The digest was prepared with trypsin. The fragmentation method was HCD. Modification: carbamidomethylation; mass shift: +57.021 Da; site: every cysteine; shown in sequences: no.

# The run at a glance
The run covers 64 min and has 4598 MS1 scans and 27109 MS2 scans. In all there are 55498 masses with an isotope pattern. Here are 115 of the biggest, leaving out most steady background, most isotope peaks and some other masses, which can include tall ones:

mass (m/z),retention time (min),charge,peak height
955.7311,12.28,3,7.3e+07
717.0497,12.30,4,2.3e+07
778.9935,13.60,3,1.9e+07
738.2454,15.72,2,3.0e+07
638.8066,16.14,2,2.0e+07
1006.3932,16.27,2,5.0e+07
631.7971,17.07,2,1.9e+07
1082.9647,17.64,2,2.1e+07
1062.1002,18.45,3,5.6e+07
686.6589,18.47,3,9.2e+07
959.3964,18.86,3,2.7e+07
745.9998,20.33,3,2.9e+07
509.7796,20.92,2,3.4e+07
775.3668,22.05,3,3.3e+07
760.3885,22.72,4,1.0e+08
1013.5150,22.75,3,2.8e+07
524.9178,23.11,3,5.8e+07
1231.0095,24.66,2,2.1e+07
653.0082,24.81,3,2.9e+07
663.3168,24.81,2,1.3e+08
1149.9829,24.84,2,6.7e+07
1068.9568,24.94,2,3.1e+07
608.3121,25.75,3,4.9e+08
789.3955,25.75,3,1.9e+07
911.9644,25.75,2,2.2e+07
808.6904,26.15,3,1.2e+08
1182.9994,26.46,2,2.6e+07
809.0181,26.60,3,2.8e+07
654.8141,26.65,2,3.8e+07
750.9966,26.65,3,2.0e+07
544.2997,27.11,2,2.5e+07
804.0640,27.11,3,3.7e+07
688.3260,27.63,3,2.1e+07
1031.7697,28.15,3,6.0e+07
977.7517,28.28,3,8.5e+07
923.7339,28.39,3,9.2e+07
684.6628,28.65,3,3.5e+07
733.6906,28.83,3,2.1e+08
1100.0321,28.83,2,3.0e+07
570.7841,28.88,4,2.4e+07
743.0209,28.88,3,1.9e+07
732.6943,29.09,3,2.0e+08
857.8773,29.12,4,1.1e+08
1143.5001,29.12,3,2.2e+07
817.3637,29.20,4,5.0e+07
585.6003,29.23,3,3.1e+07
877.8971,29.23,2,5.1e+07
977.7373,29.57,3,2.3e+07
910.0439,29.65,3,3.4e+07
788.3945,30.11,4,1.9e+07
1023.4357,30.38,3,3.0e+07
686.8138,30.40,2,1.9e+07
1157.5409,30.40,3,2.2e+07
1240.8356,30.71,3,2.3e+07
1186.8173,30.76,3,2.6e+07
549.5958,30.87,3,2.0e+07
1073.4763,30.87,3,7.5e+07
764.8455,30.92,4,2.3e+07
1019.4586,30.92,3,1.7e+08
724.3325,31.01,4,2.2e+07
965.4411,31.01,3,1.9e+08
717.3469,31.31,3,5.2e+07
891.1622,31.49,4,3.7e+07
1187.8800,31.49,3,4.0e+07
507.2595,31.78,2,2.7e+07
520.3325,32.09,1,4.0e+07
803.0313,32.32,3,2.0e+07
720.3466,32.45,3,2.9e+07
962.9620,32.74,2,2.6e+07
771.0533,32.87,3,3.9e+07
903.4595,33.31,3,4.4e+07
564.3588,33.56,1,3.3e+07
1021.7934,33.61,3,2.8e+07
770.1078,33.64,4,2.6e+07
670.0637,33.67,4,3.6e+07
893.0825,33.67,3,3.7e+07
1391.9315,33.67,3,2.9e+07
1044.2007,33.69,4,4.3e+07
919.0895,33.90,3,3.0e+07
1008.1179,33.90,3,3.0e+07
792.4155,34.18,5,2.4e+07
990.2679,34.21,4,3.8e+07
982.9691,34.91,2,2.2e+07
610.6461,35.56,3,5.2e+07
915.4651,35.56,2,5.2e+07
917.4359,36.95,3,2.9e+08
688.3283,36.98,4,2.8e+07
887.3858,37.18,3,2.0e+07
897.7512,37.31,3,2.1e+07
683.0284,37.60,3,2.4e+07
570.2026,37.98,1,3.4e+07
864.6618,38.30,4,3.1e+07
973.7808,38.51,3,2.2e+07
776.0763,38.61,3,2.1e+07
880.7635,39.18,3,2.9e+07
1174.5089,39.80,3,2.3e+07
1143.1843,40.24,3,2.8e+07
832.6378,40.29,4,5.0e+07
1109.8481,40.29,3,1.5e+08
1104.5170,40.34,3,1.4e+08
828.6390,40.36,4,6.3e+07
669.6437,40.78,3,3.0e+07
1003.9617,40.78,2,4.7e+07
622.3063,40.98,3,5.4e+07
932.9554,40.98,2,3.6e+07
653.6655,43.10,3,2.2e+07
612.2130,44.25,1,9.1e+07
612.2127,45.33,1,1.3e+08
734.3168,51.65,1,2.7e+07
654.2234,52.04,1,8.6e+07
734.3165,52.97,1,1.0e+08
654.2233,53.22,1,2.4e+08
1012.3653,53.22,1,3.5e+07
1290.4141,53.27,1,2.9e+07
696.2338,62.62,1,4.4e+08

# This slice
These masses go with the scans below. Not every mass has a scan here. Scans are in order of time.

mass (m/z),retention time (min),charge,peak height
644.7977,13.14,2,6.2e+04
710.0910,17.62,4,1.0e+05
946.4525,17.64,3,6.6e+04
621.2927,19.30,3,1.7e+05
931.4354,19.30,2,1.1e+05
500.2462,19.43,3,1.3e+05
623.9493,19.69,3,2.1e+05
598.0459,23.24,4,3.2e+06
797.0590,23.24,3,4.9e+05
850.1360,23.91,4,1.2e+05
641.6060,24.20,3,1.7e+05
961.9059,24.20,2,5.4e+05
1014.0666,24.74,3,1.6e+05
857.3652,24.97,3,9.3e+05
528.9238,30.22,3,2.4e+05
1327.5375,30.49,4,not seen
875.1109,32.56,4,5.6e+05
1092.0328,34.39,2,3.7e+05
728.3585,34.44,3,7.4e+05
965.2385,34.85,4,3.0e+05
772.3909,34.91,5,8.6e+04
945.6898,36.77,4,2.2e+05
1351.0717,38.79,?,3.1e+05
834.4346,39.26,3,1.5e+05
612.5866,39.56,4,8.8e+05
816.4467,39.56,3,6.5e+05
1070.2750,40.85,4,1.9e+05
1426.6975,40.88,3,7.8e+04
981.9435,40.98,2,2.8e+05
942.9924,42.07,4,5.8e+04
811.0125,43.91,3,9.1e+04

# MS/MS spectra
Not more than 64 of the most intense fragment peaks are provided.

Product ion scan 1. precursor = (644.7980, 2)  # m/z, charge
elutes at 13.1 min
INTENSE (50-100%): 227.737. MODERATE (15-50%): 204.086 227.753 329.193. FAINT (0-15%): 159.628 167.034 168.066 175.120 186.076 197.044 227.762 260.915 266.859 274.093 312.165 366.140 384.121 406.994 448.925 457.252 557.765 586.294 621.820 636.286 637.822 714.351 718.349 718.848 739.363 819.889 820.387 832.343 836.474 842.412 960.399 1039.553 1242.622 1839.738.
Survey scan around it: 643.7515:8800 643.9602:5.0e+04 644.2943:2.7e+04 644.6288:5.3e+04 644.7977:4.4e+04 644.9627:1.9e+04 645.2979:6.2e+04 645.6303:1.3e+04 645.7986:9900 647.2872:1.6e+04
Assignments: y1 at 175.12; y3-NH3 at 312.17; y3 at 329.19; y4 at 457.25; y10++ at 557.77; y5 at 586.29; p-NH3++ at 636.29; y6 at 714.35; b8 at 832.34; y7 at 842.41; b9 at 960.40
What it could be:
1. SSSGQQQEQPGR (confidence 0.99)

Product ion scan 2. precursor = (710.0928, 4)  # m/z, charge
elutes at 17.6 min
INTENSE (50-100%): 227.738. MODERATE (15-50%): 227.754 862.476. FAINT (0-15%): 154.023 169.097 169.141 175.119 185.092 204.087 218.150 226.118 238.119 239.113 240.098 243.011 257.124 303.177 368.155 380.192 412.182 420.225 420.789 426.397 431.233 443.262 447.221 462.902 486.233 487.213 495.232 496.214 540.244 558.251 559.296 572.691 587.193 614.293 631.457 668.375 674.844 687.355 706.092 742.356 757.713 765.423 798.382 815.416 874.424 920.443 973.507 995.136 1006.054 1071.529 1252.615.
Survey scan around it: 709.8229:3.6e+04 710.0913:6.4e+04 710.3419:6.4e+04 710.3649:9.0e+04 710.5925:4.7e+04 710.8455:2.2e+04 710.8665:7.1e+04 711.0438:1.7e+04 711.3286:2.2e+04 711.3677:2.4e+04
Assignments: y1 at 175.12; y2 at 303.18; y3 at 431.23; b4 at 486.23; y4 at 559.30; b5 at 614.29; y5 at 687.36; b6 at 742.36; y6-NH3 at 798.38; y6 at 815.42; y14++ at 920.44; y8 at 1071.53
What it could be:
1. YPPQQQQQQQQQQQQQQQQQQR (confidence 0.90)

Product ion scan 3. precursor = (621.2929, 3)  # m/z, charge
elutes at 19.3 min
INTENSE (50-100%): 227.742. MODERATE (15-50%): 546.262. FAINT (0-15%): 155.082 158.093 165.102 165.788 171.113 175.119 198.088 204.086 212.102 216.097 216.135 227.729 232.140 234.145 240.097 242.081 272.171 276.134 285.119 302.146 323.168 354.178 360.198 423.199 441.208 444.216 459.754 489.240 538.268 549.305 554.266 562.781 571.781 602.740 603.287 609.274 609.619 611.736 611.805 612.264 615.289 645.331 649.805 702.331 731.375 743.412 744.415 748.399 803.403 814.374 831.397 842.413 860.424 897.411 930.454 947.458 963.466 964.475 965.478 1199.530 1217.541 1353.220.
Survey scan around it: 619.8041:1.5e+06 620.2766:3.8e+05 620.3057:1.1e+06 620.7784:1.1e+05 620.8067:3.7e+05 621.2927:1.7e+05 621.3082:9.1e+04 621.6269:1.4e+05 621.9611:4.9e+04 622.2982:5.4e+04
Assignments: a3 at 158.09; y1 at 175.12; int ASG-H2O at 198.09; int GGP at 212.10; int ASG at 216.10; y2 at 232.14; y6++ at 323.17; b5 at 354.18; y3 at 360.20; b6-H2O at 423.20; b6 at 441.21; y4 at 489.24; y5 at 546.26; p-H2O+++ at 615.29; y6 at 645.33; y16-H2O++ at 702.33; y8 at 803.40; b11 at 814.37; y9-H2O at 842.41; y9 at 860.42; b12-H2O at 897.41; y10 at 947.46; b16-H2O at 1199.53; b16 at 1217.54
What it could be:
1. AGGPASGTGSATSGGTVGEQGR (confidence 0.99)

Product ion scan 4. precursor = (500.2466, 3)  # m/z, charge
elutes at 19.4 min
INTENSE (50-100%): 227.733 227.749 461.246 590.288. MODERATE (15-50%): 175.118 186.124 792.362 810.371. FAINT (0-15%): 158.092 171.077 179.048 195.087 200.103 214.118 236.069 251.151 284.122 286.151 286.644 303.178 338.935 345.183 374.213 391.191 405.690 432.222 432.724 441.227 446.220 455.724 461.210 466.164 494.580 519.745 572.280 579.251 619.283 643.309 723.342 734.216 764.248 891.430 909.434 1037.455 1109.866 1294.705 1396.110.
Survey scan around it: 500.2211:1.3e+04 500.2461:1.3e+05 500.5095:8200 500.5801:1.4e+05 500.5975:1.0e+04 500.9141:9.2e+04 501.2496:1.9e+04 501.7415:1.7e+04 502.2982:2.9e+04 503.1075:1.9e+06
Assignments: y1-NH3 at 158.09; y1 at 175.12; a2 at 186.12; int HG at 195.09; int AQ at 200.10; b2 at 214.12; int IH at 251.15; y2-NH3 at 286.15; y5-H2O++ at 286.64; y2 at 303.18; y6++ at 345.18; y3 at 374.21; b8++ at 405.69; y4 at 461.25; b10++ at 519.75; y5-H2O at 572.28; y5 at 590.29; y12++ at 643.31; b7 at 723.34; b8-H2O at 792.36; b8 at 810.37; b9 at 909.43
What it could be:
1. NVIHGSDSVESAQR (confidence 0.99)

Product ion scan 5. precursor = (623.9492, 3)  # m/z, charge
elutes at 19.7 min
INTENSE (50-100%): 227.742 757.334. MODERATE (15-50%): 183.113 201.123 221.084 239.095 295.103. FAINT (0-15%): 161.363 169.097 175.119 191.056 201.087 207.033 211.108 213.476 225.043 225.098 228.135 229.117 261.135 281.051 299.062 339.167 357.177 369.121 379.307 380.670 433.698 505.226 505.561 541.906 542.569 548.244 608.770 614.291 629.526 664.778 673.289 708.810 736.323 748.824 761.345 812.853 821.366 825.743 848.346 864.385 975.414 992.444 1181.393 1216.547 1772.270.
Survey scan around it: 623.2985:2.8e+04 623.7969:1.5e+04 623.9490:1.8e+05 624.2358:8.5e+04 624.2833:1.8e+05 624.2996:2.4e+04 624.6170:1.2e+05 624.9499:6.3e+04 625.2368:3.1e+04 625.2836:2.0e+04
Assignments: int PA at 169.10; y1 at 175.12; int AE at 201.09; a2 at 201.12; b2-H2O at 211.11; int SH at 225.10; int VQ at 228.14; b2 at 229.12; b3-H2O at 339.17; b3 at 357.18; y12+++ at 505.23; y12+++ isotope at 505.56; y9++ at 608.77; y10-NH3++ at 664.78; y10++ at 673.29; y11++ at 708.81; y5 at 736.32; y12-NH3++ at 748.82; y12++ at 757.33; y13-NH3++ at 812.85; y13++ at 821.37; y6 at 864.39; y7-NH3 at 975.41; y7 at 992.44; y9 at 1216.55
What it could be:
1. EVQPAESHQQLCCQR (confidence 0.99)

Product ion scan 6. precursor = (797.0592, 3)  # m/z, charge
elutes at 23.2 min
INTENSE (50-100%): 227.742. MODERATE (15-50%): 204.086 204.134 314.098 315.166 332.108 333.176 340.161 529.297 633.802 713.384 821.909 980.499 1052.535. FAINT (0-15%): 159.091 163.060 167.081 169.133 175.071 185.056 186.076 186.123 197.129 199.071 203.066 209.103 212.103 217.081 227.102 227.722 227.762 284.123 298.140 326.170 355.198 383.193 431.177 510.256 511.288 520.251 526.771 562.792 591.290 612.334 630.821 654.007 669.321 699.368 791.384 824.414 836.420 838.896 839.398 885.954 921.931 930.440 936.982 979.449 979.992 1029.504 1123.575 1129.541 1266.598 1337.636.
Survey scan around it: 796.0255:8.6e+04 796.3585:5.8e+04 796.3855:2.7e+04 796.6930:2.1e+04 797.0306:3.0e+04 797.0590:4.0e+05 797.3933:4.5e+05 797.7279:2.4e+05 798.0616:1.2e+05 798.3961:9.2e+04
Assignments: int PV-CO at 169.13; a2 at 175.07; b2-H2O at 185.06; y2-H2O at 186.12; int PV at 197.13; int SE-H2O at 199.07; b2 at 203.07; y2 at 204.13; int HA at 209.10; int PN at 212.10; int SE at 217.08; int PE at 227.10; int PEG at 284.12; b3-H2O at 314.10; y3-H2O at 315.17; int PVE at 326.17; b3 at 332.11; y3 at 333.18; int PNQ at 340.16; int KPE at 355.20; int PEGV at 383.19; b4 at 431.18; int PSPVE at 510.26; y5-H2O at 511.29; int PEGVH at 520.25; y10++ at 526.77; y5 at 529.30; int PEGVHA at 591.29; y12++ at 630.82; b12++ at 633.80; b13++ at 669.32; y7 at 713.38; p-NH3+++ at 791.38; y16++ at 821.91; y8-NH3 at 824.41; b16++ at 838.90; b16++ isotope at 839.40; y17++ at 885.95; b18-H2O++ at 921.93; y19++ at 979.99; y19++ isotope at 980.50; y10 at 1052.54; y11 at 1123.58; b11 at 1129.54; b12 at 1266.60; b13 at 1337.64
What it could be:
1. DSEVSTKPEGVHAPNQPSPVEGK (confidence 0.99)

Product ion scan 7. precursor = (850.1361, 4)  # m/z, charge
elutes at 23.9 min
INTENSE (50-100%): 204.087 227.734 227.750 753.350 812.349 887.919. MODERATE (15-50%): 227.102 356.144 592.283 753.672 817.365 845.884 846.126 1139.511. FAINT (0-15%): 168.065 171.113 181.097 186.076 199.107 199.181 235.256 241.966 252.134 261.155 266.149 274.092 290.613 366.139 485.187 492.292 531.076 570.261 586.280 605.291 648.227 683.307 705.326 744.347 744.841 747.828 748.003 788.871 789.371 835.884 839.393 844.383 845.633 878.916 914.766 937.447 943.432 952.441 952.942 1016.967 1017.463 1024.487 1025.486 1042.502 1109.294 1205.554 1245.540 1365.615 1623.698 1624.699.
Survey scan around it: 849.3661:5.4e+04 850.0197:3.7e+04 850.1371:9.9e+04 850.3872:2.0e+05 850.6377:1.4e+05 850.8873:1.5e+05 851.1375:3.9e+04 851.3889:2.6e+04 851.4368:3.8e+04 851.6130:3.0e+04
Assignments: int PT-CO at 171.11; int PT-H2O at 181.10; int PT at 199.11; a2 at 199.18; int PE at 227.10; y3 at 261.16; int APP at 266.15; int PEE at 356.14; int PEEE at 485.19; b4 at 492.29; b10++ at 570.26; y18+++ at 592.28; y6 at 605.29; int PSTCSD at 648.23; b12++ at 683.31; y15-H2O++ at 744.35; y15-NH3++ at 744.84; b13++ at 747.83; y15++ at 753.35; y22+++ at 753.67; y16++ at 788.87; y16++ isotope at 789.37; b14++ at 812.35; y8 at 817.37; y17++ at 839.39; p-H2O++++ at 845.63; p-NH3++++ at 845.88; y18-H2O++ at 878.92; y18++ at 887.92; b8 at 937.45; y19-H2O++ at 943.43; y19++ at 952.44; y19++ isotope at 952.94; y20++ at 1016.97; y20++ isotope at 1017.46; b9 at 1024.49; b10 at 1139.51; b12 at 1365.62; b14 at 1623.70; b14 isotope at 1624.70
What it could be:
1. LLQHPSTCSDPEEEPTAPPAGQHTPDTQDGGK (confidence 0.90)

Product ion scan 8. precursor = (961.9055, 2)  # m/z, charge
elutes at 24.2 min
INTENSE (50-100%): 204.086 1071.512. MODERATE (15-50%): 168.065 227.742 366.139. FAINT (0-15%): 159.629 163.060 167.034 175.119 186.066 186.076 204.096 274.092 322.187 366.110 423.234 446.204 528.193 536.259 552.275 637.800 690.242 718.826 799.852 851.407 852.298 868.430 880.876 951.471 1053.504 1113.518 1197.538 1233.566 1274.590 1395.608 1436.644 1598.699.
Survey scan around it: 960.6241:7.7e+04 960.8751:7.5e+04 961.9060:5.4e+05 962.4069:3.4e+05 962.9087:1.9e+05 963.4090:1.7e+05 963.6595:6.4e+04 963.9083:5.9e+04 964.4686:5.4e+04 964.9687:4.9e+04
Assignments: HexNAc-2H2O oxonium at 168.07; y1 at 175.12; HexNAc-H2O oxonium at 186.08; HexNAc oxonium at 204.09; y2 at 322.19; HexHexNAc oxonium at 366.14; y3 at 423.23; b4 at 446.20; Hex2HexNAc oxonium at 528.19; Y1++ at 536.26; Y2++ at 637.80; Y3++ at 718.83; Y4++ at 799.85; Y0 at 868.43; Y5++ at 880.88; Y1 at 1071.51; Y2 at 1274.59; Y3 at 1436.64; Y4 at 1598.70
What it could be:
1. MSN[Glycan:HexNAc2Hex4]ITFR (confidence 0.90)

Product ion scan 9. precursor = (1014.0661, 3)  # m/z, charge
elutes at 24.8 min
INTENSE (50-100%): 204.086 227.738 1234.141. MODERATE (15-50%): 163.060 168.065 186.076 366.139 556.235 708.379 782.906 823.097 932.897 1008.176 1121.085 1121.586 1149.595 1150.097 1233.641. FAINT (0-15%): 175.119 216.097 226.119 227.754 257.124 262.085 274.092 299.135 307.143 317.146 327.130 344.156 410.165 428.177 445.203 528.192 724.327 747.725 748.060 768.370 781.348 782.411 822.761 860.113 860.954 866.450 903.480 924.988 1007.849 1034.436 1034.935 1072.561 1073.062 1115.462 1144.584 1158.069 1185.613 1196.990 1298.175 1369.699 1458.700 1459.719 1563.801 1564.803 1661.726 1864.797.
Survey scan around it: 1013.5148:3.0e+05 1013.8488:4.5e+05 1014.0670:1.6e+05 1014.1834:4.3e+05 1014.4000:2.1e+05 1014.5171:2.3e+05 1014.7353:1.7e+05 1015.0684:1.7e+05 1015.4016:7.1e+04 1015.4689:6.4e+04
Assignments: HexNAc-2H2O oxonium at 168.07; HexNAc-H2O oxonium at 186.08; HexNAc oxonium at 204.09; b2 at 262.09; y2 at 307.14; HexHexNAc oxonium at 366.14; Hex2HexNAc oxonium at 528.19; y6 at 768.37; Y1++ at 932.90; Y2++ at 1034.44; Y2++ isotope at 1034.94; Y3++ at 1115.46; Y0 at 1661.73; Y1 at 1864.80
What it could be:
1. TCVSNCTASQFVCK carrying about 1378 Da of N-glycan of unsettled composition (confidence 0.90)

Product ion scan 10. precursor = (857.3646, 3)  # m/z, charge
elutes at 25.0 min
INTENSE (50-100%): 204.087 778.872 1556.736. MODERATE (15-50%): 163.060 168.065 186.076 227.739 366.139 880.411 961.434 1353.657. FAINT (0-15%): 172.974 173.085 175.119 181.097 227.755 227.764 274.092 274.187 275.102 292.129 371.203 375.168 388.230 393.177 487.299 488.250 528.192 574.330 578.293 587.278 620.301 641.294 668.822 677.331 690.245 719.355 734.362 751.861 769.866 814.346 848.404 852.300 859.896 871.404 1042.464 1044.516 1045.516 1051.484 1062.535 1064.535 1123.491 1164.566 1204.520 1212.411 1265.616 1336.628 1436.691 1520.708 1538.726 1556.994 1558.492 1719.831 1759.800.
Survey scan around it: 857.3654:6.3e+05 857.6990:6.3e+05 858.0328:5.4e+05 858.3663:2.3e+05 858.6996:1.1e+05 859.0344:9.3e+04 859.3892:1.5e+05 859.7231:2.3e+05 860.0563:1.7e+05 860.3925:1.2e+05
Assignments: HexNAc-2H2O oxonium at 168.07; y1 at 175.12; HexNAc-H2O oxonium at 186.08; HexNAc oxonium at 204.09; y2 at 274.19; b2-NH3 at 275.10; b2 at 292.13; HexHexNAc oxonium at 366.14; y3-NH3 at 371.20; b3-H2O at 375.17; y3 at 388.23; b3 at 393.18; y4 at 487.30; b4-H2O at 488.25; Hex2HexNAc oxonium at 528.19; y5 at 574.33; b5 at 620.30; Y3+++ at 641.29; Y0++ at 677.33; y6 at 734.36; Y1++ at 778.87; y7 at 848.40; Y2++ at 880.41; Y3++ at 961.43; Y4++ at 1042.46; y9-H2O at 1044.52; y9-NH3 at 1045.52; y9 at 1062.54; Y5++ at 1123.49; Y0 at 1353.66; Y1 at 1556.74; Y2 at 1759.80
What it could be:
1. YQTLN[Glycan:HexNAc2Hex5]CSVNVR (confidence 0.90)

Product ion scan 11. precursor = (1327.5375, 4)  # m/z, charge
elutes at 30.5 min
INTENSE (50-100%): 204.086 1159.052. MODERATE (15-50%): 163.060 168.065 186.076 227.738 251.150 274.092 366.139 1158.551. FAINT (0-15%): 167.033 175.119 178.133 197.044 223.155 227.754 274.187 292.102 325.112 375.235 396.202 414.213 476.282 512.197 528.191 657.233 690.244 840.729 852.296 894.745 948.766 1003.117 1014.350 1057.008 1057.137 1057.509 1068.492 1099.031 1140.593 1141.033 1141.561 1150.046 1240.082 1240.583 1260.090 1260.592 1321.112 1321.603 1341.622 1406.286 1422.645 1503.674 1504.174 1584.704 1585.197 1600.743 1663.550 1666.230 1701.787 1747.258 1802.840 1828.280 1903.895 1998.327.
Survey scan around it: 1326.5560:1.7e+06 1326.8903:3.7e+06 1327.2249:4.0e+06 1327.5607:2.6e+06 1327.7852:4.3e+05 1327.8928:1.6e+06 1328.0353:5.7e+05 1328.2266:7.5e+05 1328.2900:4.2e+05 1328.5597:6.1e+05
Assignments: HexNAc-2H2O oxonium at 168.07; y1 at 175.12; HexNAc-H2O oxonium at 186.08; HexNAc oxonium at 204.09; a2 at 223.16; b2 at 251.15; NeuAc-H2O oxonium at 274.09; NeuAc oxonium at 292.10; HexHexNAc oxonium at 366.14; y3 at 375.24; b3-H2O at 396.20; b3 at 414.21; y4 at 476.28; HexHexNAcFuc oxonium at 512.20; Hex2HexNAc oxonium at 528.19; HexHexNAcNeuAc oxonium at 657.23; Y0++ at 1057.01; Y0++ isotope at 1057.51; Y1++ at 1158.55; Y2++ at 1260.09
What it could be:
1. HLYTTTGGETDFTNVTSLR plus an N-glycan near 3194 Da; its composition is open (confidence 0.90)

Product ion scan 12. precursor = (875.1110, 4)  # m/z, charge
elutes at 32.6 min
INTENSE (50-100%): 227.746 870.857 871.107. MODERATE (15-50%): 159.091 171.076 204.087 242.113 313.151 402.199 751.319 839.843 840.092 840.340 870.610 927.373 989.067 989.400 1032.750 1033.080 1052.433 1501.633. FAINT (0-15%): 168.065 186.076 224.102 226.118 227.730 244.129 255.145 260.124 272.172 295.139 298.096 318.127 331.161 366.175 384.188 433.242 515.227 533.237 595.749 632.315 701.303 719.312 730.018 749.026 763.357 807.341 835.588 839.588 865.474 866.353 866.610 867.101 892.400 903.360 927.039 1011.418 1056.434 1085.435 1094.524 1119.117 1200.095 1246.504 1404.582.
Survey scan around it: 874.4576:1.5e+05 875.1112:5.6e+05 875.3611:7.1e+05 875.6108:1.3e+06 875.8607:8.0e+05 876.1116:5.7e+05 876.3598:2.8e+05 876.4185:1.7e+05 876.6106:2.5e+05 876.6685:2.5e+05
Assignments: W immonium at 159.09; b3-H2O at 226.12; int ATS-H2O at 242.11; b3 at 244.13; y2-NH3 at 255.15; int ATS at 260.12; y2 at 272.17; int HC at 298.10; b4-H2O at 313.15; int MW at 318.13; b4 at 331.16; b5-H2O at 384.19; b5 at 402.20; b6-H2O at 515.23; b6 at 533.24; y5 at 632.32; b7-H2O at 701.30; b7 at 719.31; y13++ at 751.32; y6 at 763.36; y20+++ at 807.34; y28++++ at 839.59; y28++++ isotope at 839.84; y28++++ 2nd isotope at 840.09; y28++++ 3rd isotope at 840.34; p-H2O++++ at 870.61; p-NH3++++ at 870.86; p-NH3++++ isotope at 871.11; y7 at 892.40; y22+++ at 903.36; y23+++ at 927.04; y23+++ isotope at 927.37; y24+++ at 989.07; y24+++ isotope at 989.40; y17++ at 1011.42; y25+++ at 1032.75; y25+++ isotope at 1033.08; y8 at 1052.43; y26+++ at 1056.43; y27+++ at 1085.44; y28+++ at 1119.12; y10 at 1246.50; y12 at 1404.58; y13 at 1501.63
What it could be:
1. AATSAMWACQHCTFMNQPGTGHCEMCSLPR (confidence 0.99)

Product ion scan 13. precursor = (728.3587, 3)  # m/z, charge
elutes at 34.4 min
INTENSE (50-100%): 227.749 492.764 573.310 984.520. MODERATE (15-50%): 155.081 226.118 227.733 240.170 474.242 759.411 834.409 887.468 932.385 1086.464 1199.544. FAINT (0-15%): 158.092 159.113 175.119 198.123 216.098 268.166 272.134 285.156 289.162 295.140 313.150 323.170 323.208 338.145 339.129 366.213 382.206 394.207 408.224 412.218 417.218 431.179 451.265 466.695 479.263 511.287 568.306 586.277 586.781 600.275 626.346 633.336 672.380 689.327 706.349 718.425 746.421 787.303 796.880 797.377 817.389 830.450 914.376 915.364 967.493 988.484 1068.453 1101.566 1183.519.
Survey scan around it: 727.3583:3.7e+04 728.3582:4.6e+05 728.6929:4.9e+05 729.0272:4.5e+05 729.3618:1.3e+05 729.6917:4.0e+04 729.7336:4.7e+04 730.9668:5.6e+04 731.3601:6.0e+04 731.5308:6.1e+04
Assignments: int PG at 155.08; y1-NH3 at 158.09; y1 at 175.12; b2 at 216.10; int GAP at 226.12; int PGI at 268.17; y3-NH3 at 272.13; int GVGA at 285.16; y3 at 289.16; int PGAS at 313.15; int PGVGA at 382.21; int PPGVG at 408.22; int PGASV at 412.22; y5 at 417.22; y6 at 474.24; int PPGVGA at 479.26; y12++ at 492.76; int PGASVV at 511.29; y7 at 573.31; y15++ at 626.35; y8 at 672.38; b8-H3PO4 at 706.35; y9 at 759.41; b8-NH3 at 787.30; y10 at 830.45; b10-H3PO4 at 834.41; y11 at 887.47; b10-H2O at 914.38; b10-NH3 at 915.36; b10 at 932.39; y12-NH3 at 967.49; y12 at 984.52; b12-H3PO4 at 988.48; b12-H2O at 1068.45; b12 at 1086.46; b13-H3PO4 at 1101.57; b13 at 1199.54
What it could be:
1. QSGT[Phospho]PPGVGAPGIPGASVVGGAGGR (confidence 0.90)

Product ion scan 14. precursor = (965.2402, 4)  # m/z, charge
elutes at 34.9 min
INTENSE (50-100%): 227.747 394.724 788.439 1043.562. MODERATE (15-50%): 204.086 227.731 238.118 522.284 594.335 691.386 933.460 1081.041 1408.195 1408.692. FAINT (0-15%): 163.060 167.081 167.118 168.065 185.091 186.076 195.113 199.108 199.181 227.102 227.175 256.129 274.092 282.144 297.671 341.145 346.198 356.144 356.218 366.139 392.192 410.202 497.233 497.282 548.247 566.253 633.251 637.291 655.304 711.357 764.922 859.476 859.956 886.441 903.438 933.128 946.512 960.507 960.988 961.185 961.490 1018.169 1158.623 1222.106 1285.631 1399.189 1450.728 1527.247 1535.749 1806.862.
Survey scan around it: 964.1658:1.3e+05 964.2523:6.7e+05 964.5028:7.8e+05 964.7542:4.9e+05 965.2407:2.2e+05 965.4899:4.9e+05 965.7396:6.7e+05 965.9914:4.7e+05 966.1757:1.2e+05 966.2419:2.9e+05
Assignments: int PS-H2O at 167.08; int PP-CO at 167.12; int PS at 185.09; int PP at 195.11; int EP-CO at 199.11; a2 at 199.18; int EP at 227.10; b2 at 227.18; int SAP-H2O at 238.12; int SAP at 256.13; int PPS at 282.14; y5++ at 297.67; int PQD at 341.15; y6++ at 346.20; int EPE at 356.14; b3 at 356.22; y7++ at 394.72; int PPSQ at 410.20; int PPSQS at 497.23; y4 at 497.28; y10++ at 522.28; y5 at 594.34; int PQDYE at 633.25; y6 at 691.39; b6 at 711.36; b14++ at 764.92; y7 at 788.44; y8 at 859.48; y9 at 946.51; b9-H2O at 960.51; p-NH3++++ at 960.99; y10 at 1043.56; b19++ at 1081.04; y23++ at 1222.11; b23++ at 1285.63; b26-H2O++ at 1399.19; b26++ at 1408.20; b26++ isotope at 1408.69; b29-NH3++ at 1527.25; b29++ at 1535.75
What it could be:
1. LLEPEEPGLSRPPLPQDYEPPSQSSAPSAPPPPPQR (confidence 0.90)

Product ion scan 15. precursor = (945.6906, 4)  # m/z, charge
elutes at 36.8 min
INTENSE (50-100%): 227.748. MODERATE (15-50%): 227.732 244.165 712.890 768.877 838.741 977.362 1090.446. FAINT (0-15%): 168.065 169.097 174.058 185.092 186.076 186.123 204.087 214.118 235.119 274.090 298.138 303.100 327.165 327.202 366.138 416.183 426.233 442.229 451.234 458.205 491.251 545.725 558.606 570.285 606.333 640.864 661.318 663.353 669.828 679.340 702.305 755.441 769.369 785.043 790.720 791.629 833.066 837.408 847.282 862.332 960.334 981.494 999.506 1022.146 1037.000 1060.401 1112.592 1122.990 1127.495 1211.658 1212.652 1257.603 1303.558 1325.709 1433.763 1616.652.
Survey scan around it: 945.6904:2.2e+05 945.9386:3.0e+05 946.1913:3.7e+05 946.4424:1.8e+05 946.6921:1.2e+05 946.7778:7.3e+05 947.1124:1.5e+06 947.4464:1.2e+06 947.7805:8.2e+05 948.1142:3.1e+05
Assignments: b1 at 174.06; b2 at 303.10; b3 at 416.18; y9-H2O++ at 442.23; y9++ at 451.23; y17+++ at 558.61; y14-NH3++ at 661.32; y14++ at 669.83; y16++ at 768.88; y17++ at 837.41; b14 at 1616.65
What it could be:
1. [Acetyl]-MELSDVHCLSGSEELYTIHPTPPAGDGGSGSRPQR (confidence 0.90)

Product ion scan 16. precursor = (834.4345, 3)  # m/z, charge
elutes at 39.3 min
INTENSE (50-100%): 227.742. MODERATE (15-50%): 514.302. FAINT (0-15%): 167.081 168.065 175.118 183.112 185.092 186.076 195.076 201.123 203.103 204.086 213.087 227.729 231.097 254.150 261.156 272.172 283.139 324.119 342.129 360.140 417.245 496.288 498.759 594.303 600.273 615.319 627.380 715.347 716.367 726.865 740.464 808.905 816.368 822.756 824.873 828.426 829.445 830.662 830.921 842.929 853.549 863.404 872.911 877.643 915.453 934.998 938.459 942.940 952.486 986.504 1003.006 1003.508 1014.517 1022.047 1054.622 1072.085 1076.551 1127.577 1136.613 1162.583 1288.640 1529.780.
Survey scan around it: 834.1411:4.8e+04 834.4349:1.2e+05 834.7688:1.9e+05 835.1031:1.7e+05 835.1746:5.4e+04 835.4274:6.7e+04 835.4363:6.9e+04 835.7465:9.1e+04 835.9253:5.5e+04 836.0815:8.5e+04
Assignments: a2 at 203.10; b2-H2O at 213.09; b2 at 231.10; int PGV at 254.15; y3 at 261.16; b3-H2O at 342.13; b3 at 360.14; y5 at 417.25; y6 at 514.30; y7 at 627.38; y8 at 740.46; b15-NH3++ at 816.37; b15++ at 824.87; p-H2O+++ at 828.43; y9 at 853.55; b16-NH3++ at 872.91; y20++ at 1022.05; y11 at 1054.62; y22-NH3++ at 1127.58
What it could be:
1. ETEVSSSQLHSYVNSILIPGVGGK (confidence 0.90)

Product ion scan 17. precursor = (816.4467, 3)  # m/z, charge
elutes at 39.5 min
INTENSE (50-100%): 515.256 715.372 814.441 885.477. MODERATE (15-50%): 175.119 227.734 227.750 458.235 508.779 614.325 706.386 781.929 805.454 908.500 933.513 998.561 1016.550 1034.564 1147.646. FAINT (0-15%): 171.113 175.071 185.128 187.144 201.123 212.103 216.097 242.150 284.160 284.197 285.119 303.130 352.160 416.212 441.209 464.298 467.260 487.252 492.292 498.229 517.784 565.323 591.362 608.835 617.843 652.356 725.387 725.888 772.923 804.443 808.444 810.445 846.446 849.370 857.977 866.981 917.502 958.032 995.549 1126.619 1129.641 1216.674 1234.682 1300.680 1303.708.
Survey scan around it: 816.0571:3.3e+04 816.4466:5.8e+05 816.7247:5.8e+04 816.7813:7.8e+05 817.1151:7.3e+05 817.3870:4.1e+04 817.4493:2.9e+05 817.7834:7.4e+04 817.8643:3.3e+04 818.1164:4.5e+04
Assignments: b2 at 171.11; int SS at 175.07; y1 at 175.12; int LA at 185.13; int LS at 201.12; int GPG at 212.10; int SQ at 216.10; int QL at 242.15; b3 at 284.20; int SSQ-H2O at 285.12; int SSQ at 303.13; int HVD at 352.16; int LSSQ at 416.21; y4-NH3 at 441.21; y4 at 458.24; a5 at 464.30; b9++ at 467.26; b5 at 492.29; y5-NH3 at 498.23; b10-H2O++ at 508.78; y5 at 515.26; b10++ at 517.78; b11-H2O++ at 565.32; b6 at 591.36; b12-H2O++ at 608.84; y6 at 614.33; b12++ at 617.84; b13-H2O++ at 652.36; b7 at 706.39; y7 at 715.37; b14++ at 725.39; b14++ isotope at 725.89; b15-H2O++ at 772.92; b15++ at 781.93; b8 at 805.45; b16-H2O++ at 808.44; p-H2O+++ at 810.45; y8 at 814.44; b17-H2O++ at 857.98; b17++ at 866.98; y9 at 885.48; b18-H2O++ at 908.50; b18++ at 917.50; b9 at 933.51; b19-H2O++ at 958.03; b20++ at 995.55; y10 at 998.56; b10-H2O at 1016.55; b10 at 1034.56; y11 at 1126.62; b11-H2O at 1129.64; b11 at 1147.65; b12-H2O at 1216.67; b12 at 1234.68; y13 at 1300.68; b13-H2O at 1303.71
What it could be:
1. AVLAHVDVQTLSSQLAVTVGPGER (confidence 0.99)

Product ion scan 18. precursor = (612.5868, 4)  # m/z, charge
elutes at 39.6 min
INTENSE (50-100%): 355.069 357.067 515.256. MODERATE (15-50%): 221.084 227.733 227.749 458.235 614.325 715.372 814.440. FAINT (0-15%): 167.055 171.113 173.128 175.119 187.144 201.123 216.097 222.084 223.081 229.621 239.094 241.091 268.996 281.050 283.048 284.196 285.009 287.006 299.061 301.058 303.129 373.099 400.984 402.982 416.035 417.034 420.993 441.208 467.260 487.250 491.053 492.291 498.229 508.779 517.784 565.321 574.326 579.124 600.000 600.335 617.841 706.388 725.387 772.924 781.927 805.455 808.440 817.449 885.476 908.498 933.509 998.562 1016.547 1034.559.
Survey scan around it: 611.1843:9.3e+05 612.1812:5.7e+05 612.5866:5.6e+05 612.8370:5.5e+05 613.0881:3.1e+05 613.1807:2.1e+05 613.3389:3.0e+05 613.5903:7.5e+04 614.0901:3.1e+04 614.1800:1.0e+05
Same neutral mass as scan 17, in a different charge state and at about the same time. Recurring here: scan 17's y1, y4, y5, y6, y7, y8, y9 and y10.
Assignments: b2 at 171.11; int LS-CO at 173.13; y1 at 175.12; int LS at 201.12; int SQ at 216.10; y4++ at 229.62; b3 at 284.20; int SSQ at 303.13; y4-NH3 at 441.21; y4 at 458.24; b9++ at 467.26; b5 at 492.29; y5-NH3 at 498.23; b10-H2O++ at 508.78; y5 at 515.26; b10++ at 517.78; b11-H2O++ at 565.32; b11++ at 574.33; y6 at 614.33; b12++ at 617.84; b7 at 706.39; y7 at 715.37; b14++ at 725.39; b15-H2O++ at 772.92; b15++ at 781.93; b8 at 805.46; b16-H2O++ at 808.44; y8 at 814.44; b16++ at 817.45; y9 at 885.48; b18-H2O++ at 908.50; b9 at 933.51; y10 at 998.56; b10-H2O at 1016.55; b10 at 1034.56
What it could be:
1. AVLAHVDVQTLSSQLAVTVGPGER (confidence 0.99)

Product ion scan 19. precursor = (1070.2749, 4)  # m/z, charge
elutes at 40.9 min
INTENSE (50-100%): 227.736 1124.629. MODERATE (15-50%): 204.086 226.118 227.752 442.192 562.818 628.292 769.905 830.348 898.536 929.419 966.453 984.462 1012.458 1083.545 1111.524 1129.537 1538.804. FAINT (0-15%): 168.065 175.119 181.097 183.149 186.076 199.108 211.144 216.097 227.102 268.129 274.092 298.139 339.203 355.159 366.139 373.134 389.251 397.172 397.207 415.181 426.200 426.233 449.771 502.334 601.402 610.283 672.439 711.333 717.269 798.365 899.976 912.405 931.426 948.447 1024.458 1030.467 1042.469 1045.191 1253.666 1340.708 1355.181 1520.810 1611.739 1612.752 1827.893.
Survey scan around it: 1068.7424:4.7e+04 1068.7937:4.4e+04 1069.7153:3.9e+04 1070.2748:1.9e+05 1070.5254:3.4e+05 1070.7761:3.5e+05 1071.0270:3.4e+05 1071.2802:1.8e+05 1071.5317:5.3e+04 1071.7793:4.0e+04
Assignments: y1 at 175.12; int PT-H2O at 181.10; int PL-CO at 183.15; int PT at 199.11; int PL at 211.14; b2 at 216.10; int PQ at 226.12; int EP at 227.10; int PEA at 298.14; int PLQ at 339.20; int PQE at 355.16; int QDE at 373.13; y3 at 389.25; int PEAV at 397.21; int ESPT at 415.18; int TVPQ at 426.23; int PQES at 442.19; y8++ at 449.77; y4 at 502.33; y10++ at 562.82; y5 at 601.40; int PLQSSD at 628.29; y6 at 672.44; b6 at 717.27; y14++ at 769.91; b7 at 830.35; y8 at 898.54; b8 at 929.42; b9-H2O at 1012.46; b9 at 1030.47; y20++ at 1083.55; b10-H2O at 1111.52; y10 at 1124.63; b10 at 1129.54; y11 at 1253.67; y12 at 1340.71; y14 at 1538.80; y17 at 1827.89
What it could be:
1. SQQDEEIVTVPQESPTASSVPLQSSDPTSEPEPEAVLTLR (confidence 0.90)

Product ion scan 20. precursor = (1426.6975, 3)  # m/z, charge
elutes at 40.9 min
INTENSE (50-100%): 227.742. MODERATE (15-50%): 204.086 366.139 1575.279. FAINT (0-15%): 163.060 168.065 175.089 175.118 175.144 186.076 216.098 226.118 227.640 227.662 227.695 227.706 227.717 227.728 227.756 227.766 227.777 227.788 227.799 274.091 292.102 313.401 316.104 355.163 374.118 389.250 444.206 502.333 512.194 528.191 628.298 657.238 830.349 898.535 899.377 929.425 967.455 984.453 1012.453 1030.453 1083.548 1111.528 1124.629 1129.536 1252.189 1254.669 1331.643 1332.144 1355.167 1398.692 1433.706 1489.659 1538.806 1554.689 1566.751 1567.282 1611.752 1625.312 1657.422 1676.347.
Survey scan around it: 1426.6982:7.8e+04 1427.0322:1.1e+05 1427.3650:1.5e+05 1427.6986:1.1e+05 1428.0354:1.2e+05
The same neutral mass as scan 19, at another charge and at about the same time. Shared peaks include that scan's b10, y1, y3, y4, y8, y10, y14 and y20++.
Assignments: y1 at 175.12; b2 at 216.10; int PQE at 355.16; int DEE at 374.12; y3 at 389.25; int PTASS at 444.21; y4 at 502.33; b7 at 830.35; y8 at 898.54; b8 at 929.43; b9-H2O at 1012.45; y20++ at 1083.55; b10-H2O at 1111.53; y10 at 1124.63; b10 at 1129.54; y14 at 1538.81; y30-NH3++ at 1566.75; y30++ at 1575.28
What it could be:
1. SQQDEEIVTVPQESPTASSVPLQSSDPTSEPEPEAVLTLR (confidence 0.90)

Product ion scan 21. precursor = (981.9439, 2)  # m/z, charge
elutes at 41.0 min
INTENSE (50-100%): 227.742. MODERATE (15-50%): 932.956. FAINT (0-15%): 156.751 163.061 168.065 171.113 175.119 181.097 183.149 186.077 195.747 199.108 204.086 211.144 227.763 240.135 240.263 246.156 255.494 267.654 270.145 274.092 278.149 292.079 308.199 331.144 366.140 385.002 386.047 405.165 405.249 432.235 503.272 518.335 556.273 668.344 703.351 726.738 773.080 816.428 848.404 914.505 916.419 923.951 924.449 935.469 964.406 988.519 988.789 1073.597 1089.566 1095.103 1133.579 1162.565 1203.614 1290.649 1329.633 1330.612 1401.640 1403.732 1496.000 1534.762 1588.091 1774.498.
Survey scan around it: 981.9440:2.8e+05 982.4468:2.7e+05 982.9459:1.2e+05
Assignments: b2 at 171.11; y1 at 175.12; y2 at 246.16; b3 at 331.14; y3 at 432.24; y4 at 503.27; y6 at 703.35; y7 at 816.43; y9 at 988.52; y10 at 1089.57; y11 at 1203.61
What it could be:
1. AVCM[Oxidation]LS[Phospho]NTTAIAEAWAR picked at isotope +2 (confidence 0.90)

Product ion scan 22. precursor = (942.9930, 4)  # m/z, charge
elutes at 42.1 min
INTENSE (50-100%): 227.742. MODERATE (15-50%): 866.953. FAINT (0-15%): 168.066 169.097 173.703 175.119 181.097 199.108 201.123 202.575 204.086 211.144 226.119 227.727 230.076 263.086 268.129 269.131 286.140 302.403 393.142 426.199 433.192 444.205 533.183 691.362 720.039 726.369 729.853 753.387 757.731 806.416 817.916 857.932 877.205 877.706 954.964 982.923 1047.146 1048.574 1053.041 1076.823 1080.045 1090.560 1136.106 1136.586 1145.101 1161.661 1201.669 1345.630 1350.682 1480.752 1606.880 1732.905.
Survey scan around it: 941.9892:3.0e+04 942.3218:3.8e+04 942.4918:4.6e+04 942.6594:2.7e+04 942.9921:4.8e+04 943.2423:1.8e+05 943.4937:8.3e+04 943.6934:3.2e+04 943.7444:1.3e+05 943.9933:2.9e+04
Assignments: b2 at 211.14; y2 at 263.09; y4 at 433.19; b7 at 753.39; b17++ at 866.95; b22-NH3++ at 1080.05; b23-H2O++ at 1136.11; b23-NH3++ at 1136.59; b23++ at 1145.10; y14 at 1480.75; b17 at 1732.91
What it could be:
1. LPTAPCIRPSSSPPTAVPTSASLPQPILSNQGILGDE (confidence 0.60)

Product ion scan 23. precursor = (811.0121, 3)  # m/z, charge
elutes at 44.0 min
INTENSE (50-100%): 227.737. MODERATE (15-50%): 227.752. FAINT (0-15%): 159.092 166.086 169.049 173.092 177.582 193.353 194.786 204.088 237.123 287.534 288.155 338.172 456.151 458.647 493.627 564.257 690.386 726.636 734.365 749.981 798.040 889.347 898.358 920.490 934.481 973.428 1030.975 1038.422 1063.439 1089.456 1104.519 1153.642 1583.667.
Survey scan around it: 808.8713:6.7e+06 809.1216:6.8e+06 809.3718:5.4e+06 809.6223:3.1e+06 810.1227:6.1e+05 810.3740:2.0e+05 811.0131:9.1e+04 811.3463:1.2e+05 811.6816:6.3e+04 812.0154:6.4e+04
Assignments: -
What it could be: none found

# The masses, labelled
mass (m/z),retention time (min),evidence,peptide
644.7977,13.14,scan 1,SSSGQQQEQPGR
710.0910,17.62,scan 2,YPPQQQQQQQQQQQQQQQQQQR
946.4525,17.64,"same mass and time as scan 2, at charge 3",YPPQQQQQQQQQQQQQQQQQQR
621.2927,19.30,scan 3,AGGPASGTGSATSGGTVGEQGR
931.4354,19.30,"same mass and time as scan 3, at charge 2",AGGPASGTGSATSGGTVGEQGR
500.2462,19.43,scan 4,NVIHGSDSVESAQR
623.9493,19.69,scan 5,EVQPAESHQQLCCQR
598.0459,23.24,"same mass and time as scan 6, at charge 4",DSEVSTKPEGVHAPNQPSPVEGK
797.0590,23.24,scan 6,DSEVSTKPEGVHAPNQPSPVEGK
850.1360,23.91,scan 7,LLQHPSTCSDPEEEPTAPPAGQHTPDTQDGGK
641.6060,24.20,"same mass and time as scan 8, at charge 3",MSN[Glycan:HexNAc2Hex4]ITFR
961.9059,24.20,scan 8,MSN[Glycan:HexNAc2Hex4]ITFR
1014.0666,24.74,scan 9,TCVSNCTASQFVCK plus an N-glycan near 1378 Da; its composition is open
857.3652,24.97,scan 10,YQTLN[Glycan:HexNAc2Hex5]CSVNVR
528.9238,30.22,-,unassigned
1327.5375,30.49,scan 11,HLYTTTGGETDFTNVTSLR plus an N-glycan near 3194 Da; its composition is open
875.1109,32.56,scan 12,AATSAMWACQHCTFMNQPGTGHCEMCSLPR
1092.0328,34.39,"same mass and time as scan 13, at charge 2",QSGT[Phospho]PPGVGAPGIPGASVVGGAGGR
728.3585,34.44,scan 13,QSGT[Phospho]PPGVGAPGIPGASVVGGAGGR
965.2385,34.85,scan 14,LLEPEEPGLSRPPLPQDYEPPSQSSAPSAPPPPPQR
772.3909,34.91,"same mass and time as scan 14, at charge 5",LLEPEEPGLSRPPLPQDYEPPSQSSAPSAPPPPPQR
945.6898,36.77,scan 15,[Acetyl]-MELSDVHCLSGSEELYTIHPTPPAGDGGSGSRPQR
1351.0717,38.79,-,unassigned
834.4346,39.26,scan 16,ETEVSSSQLHSYVNSILIPGVGGK
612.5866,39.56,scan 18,AVLAHVDVQTLSSQLAVTVGPGER
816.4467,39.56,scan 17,AVLAHVDVQTLSSQLAVTVGPGER
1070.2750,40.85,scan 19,SQQDEEIVTVPQESPTASSVPLQSSDPTSEPEPEAVLTLR
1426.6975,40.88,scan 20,SQQDEEIVTVPQESPTASSVPLQSSDPTSEPEPEAVLTLR
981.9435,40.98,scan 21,AVCM[Oxidation]LS[Phospho]NTTAIAEAWAR picked at isotope +2
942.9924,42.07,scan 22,LPTAPCIRPSSSPPTAVPTSASLPQPILSNQGILGDE (uncertain)
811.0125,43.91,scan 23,unassigned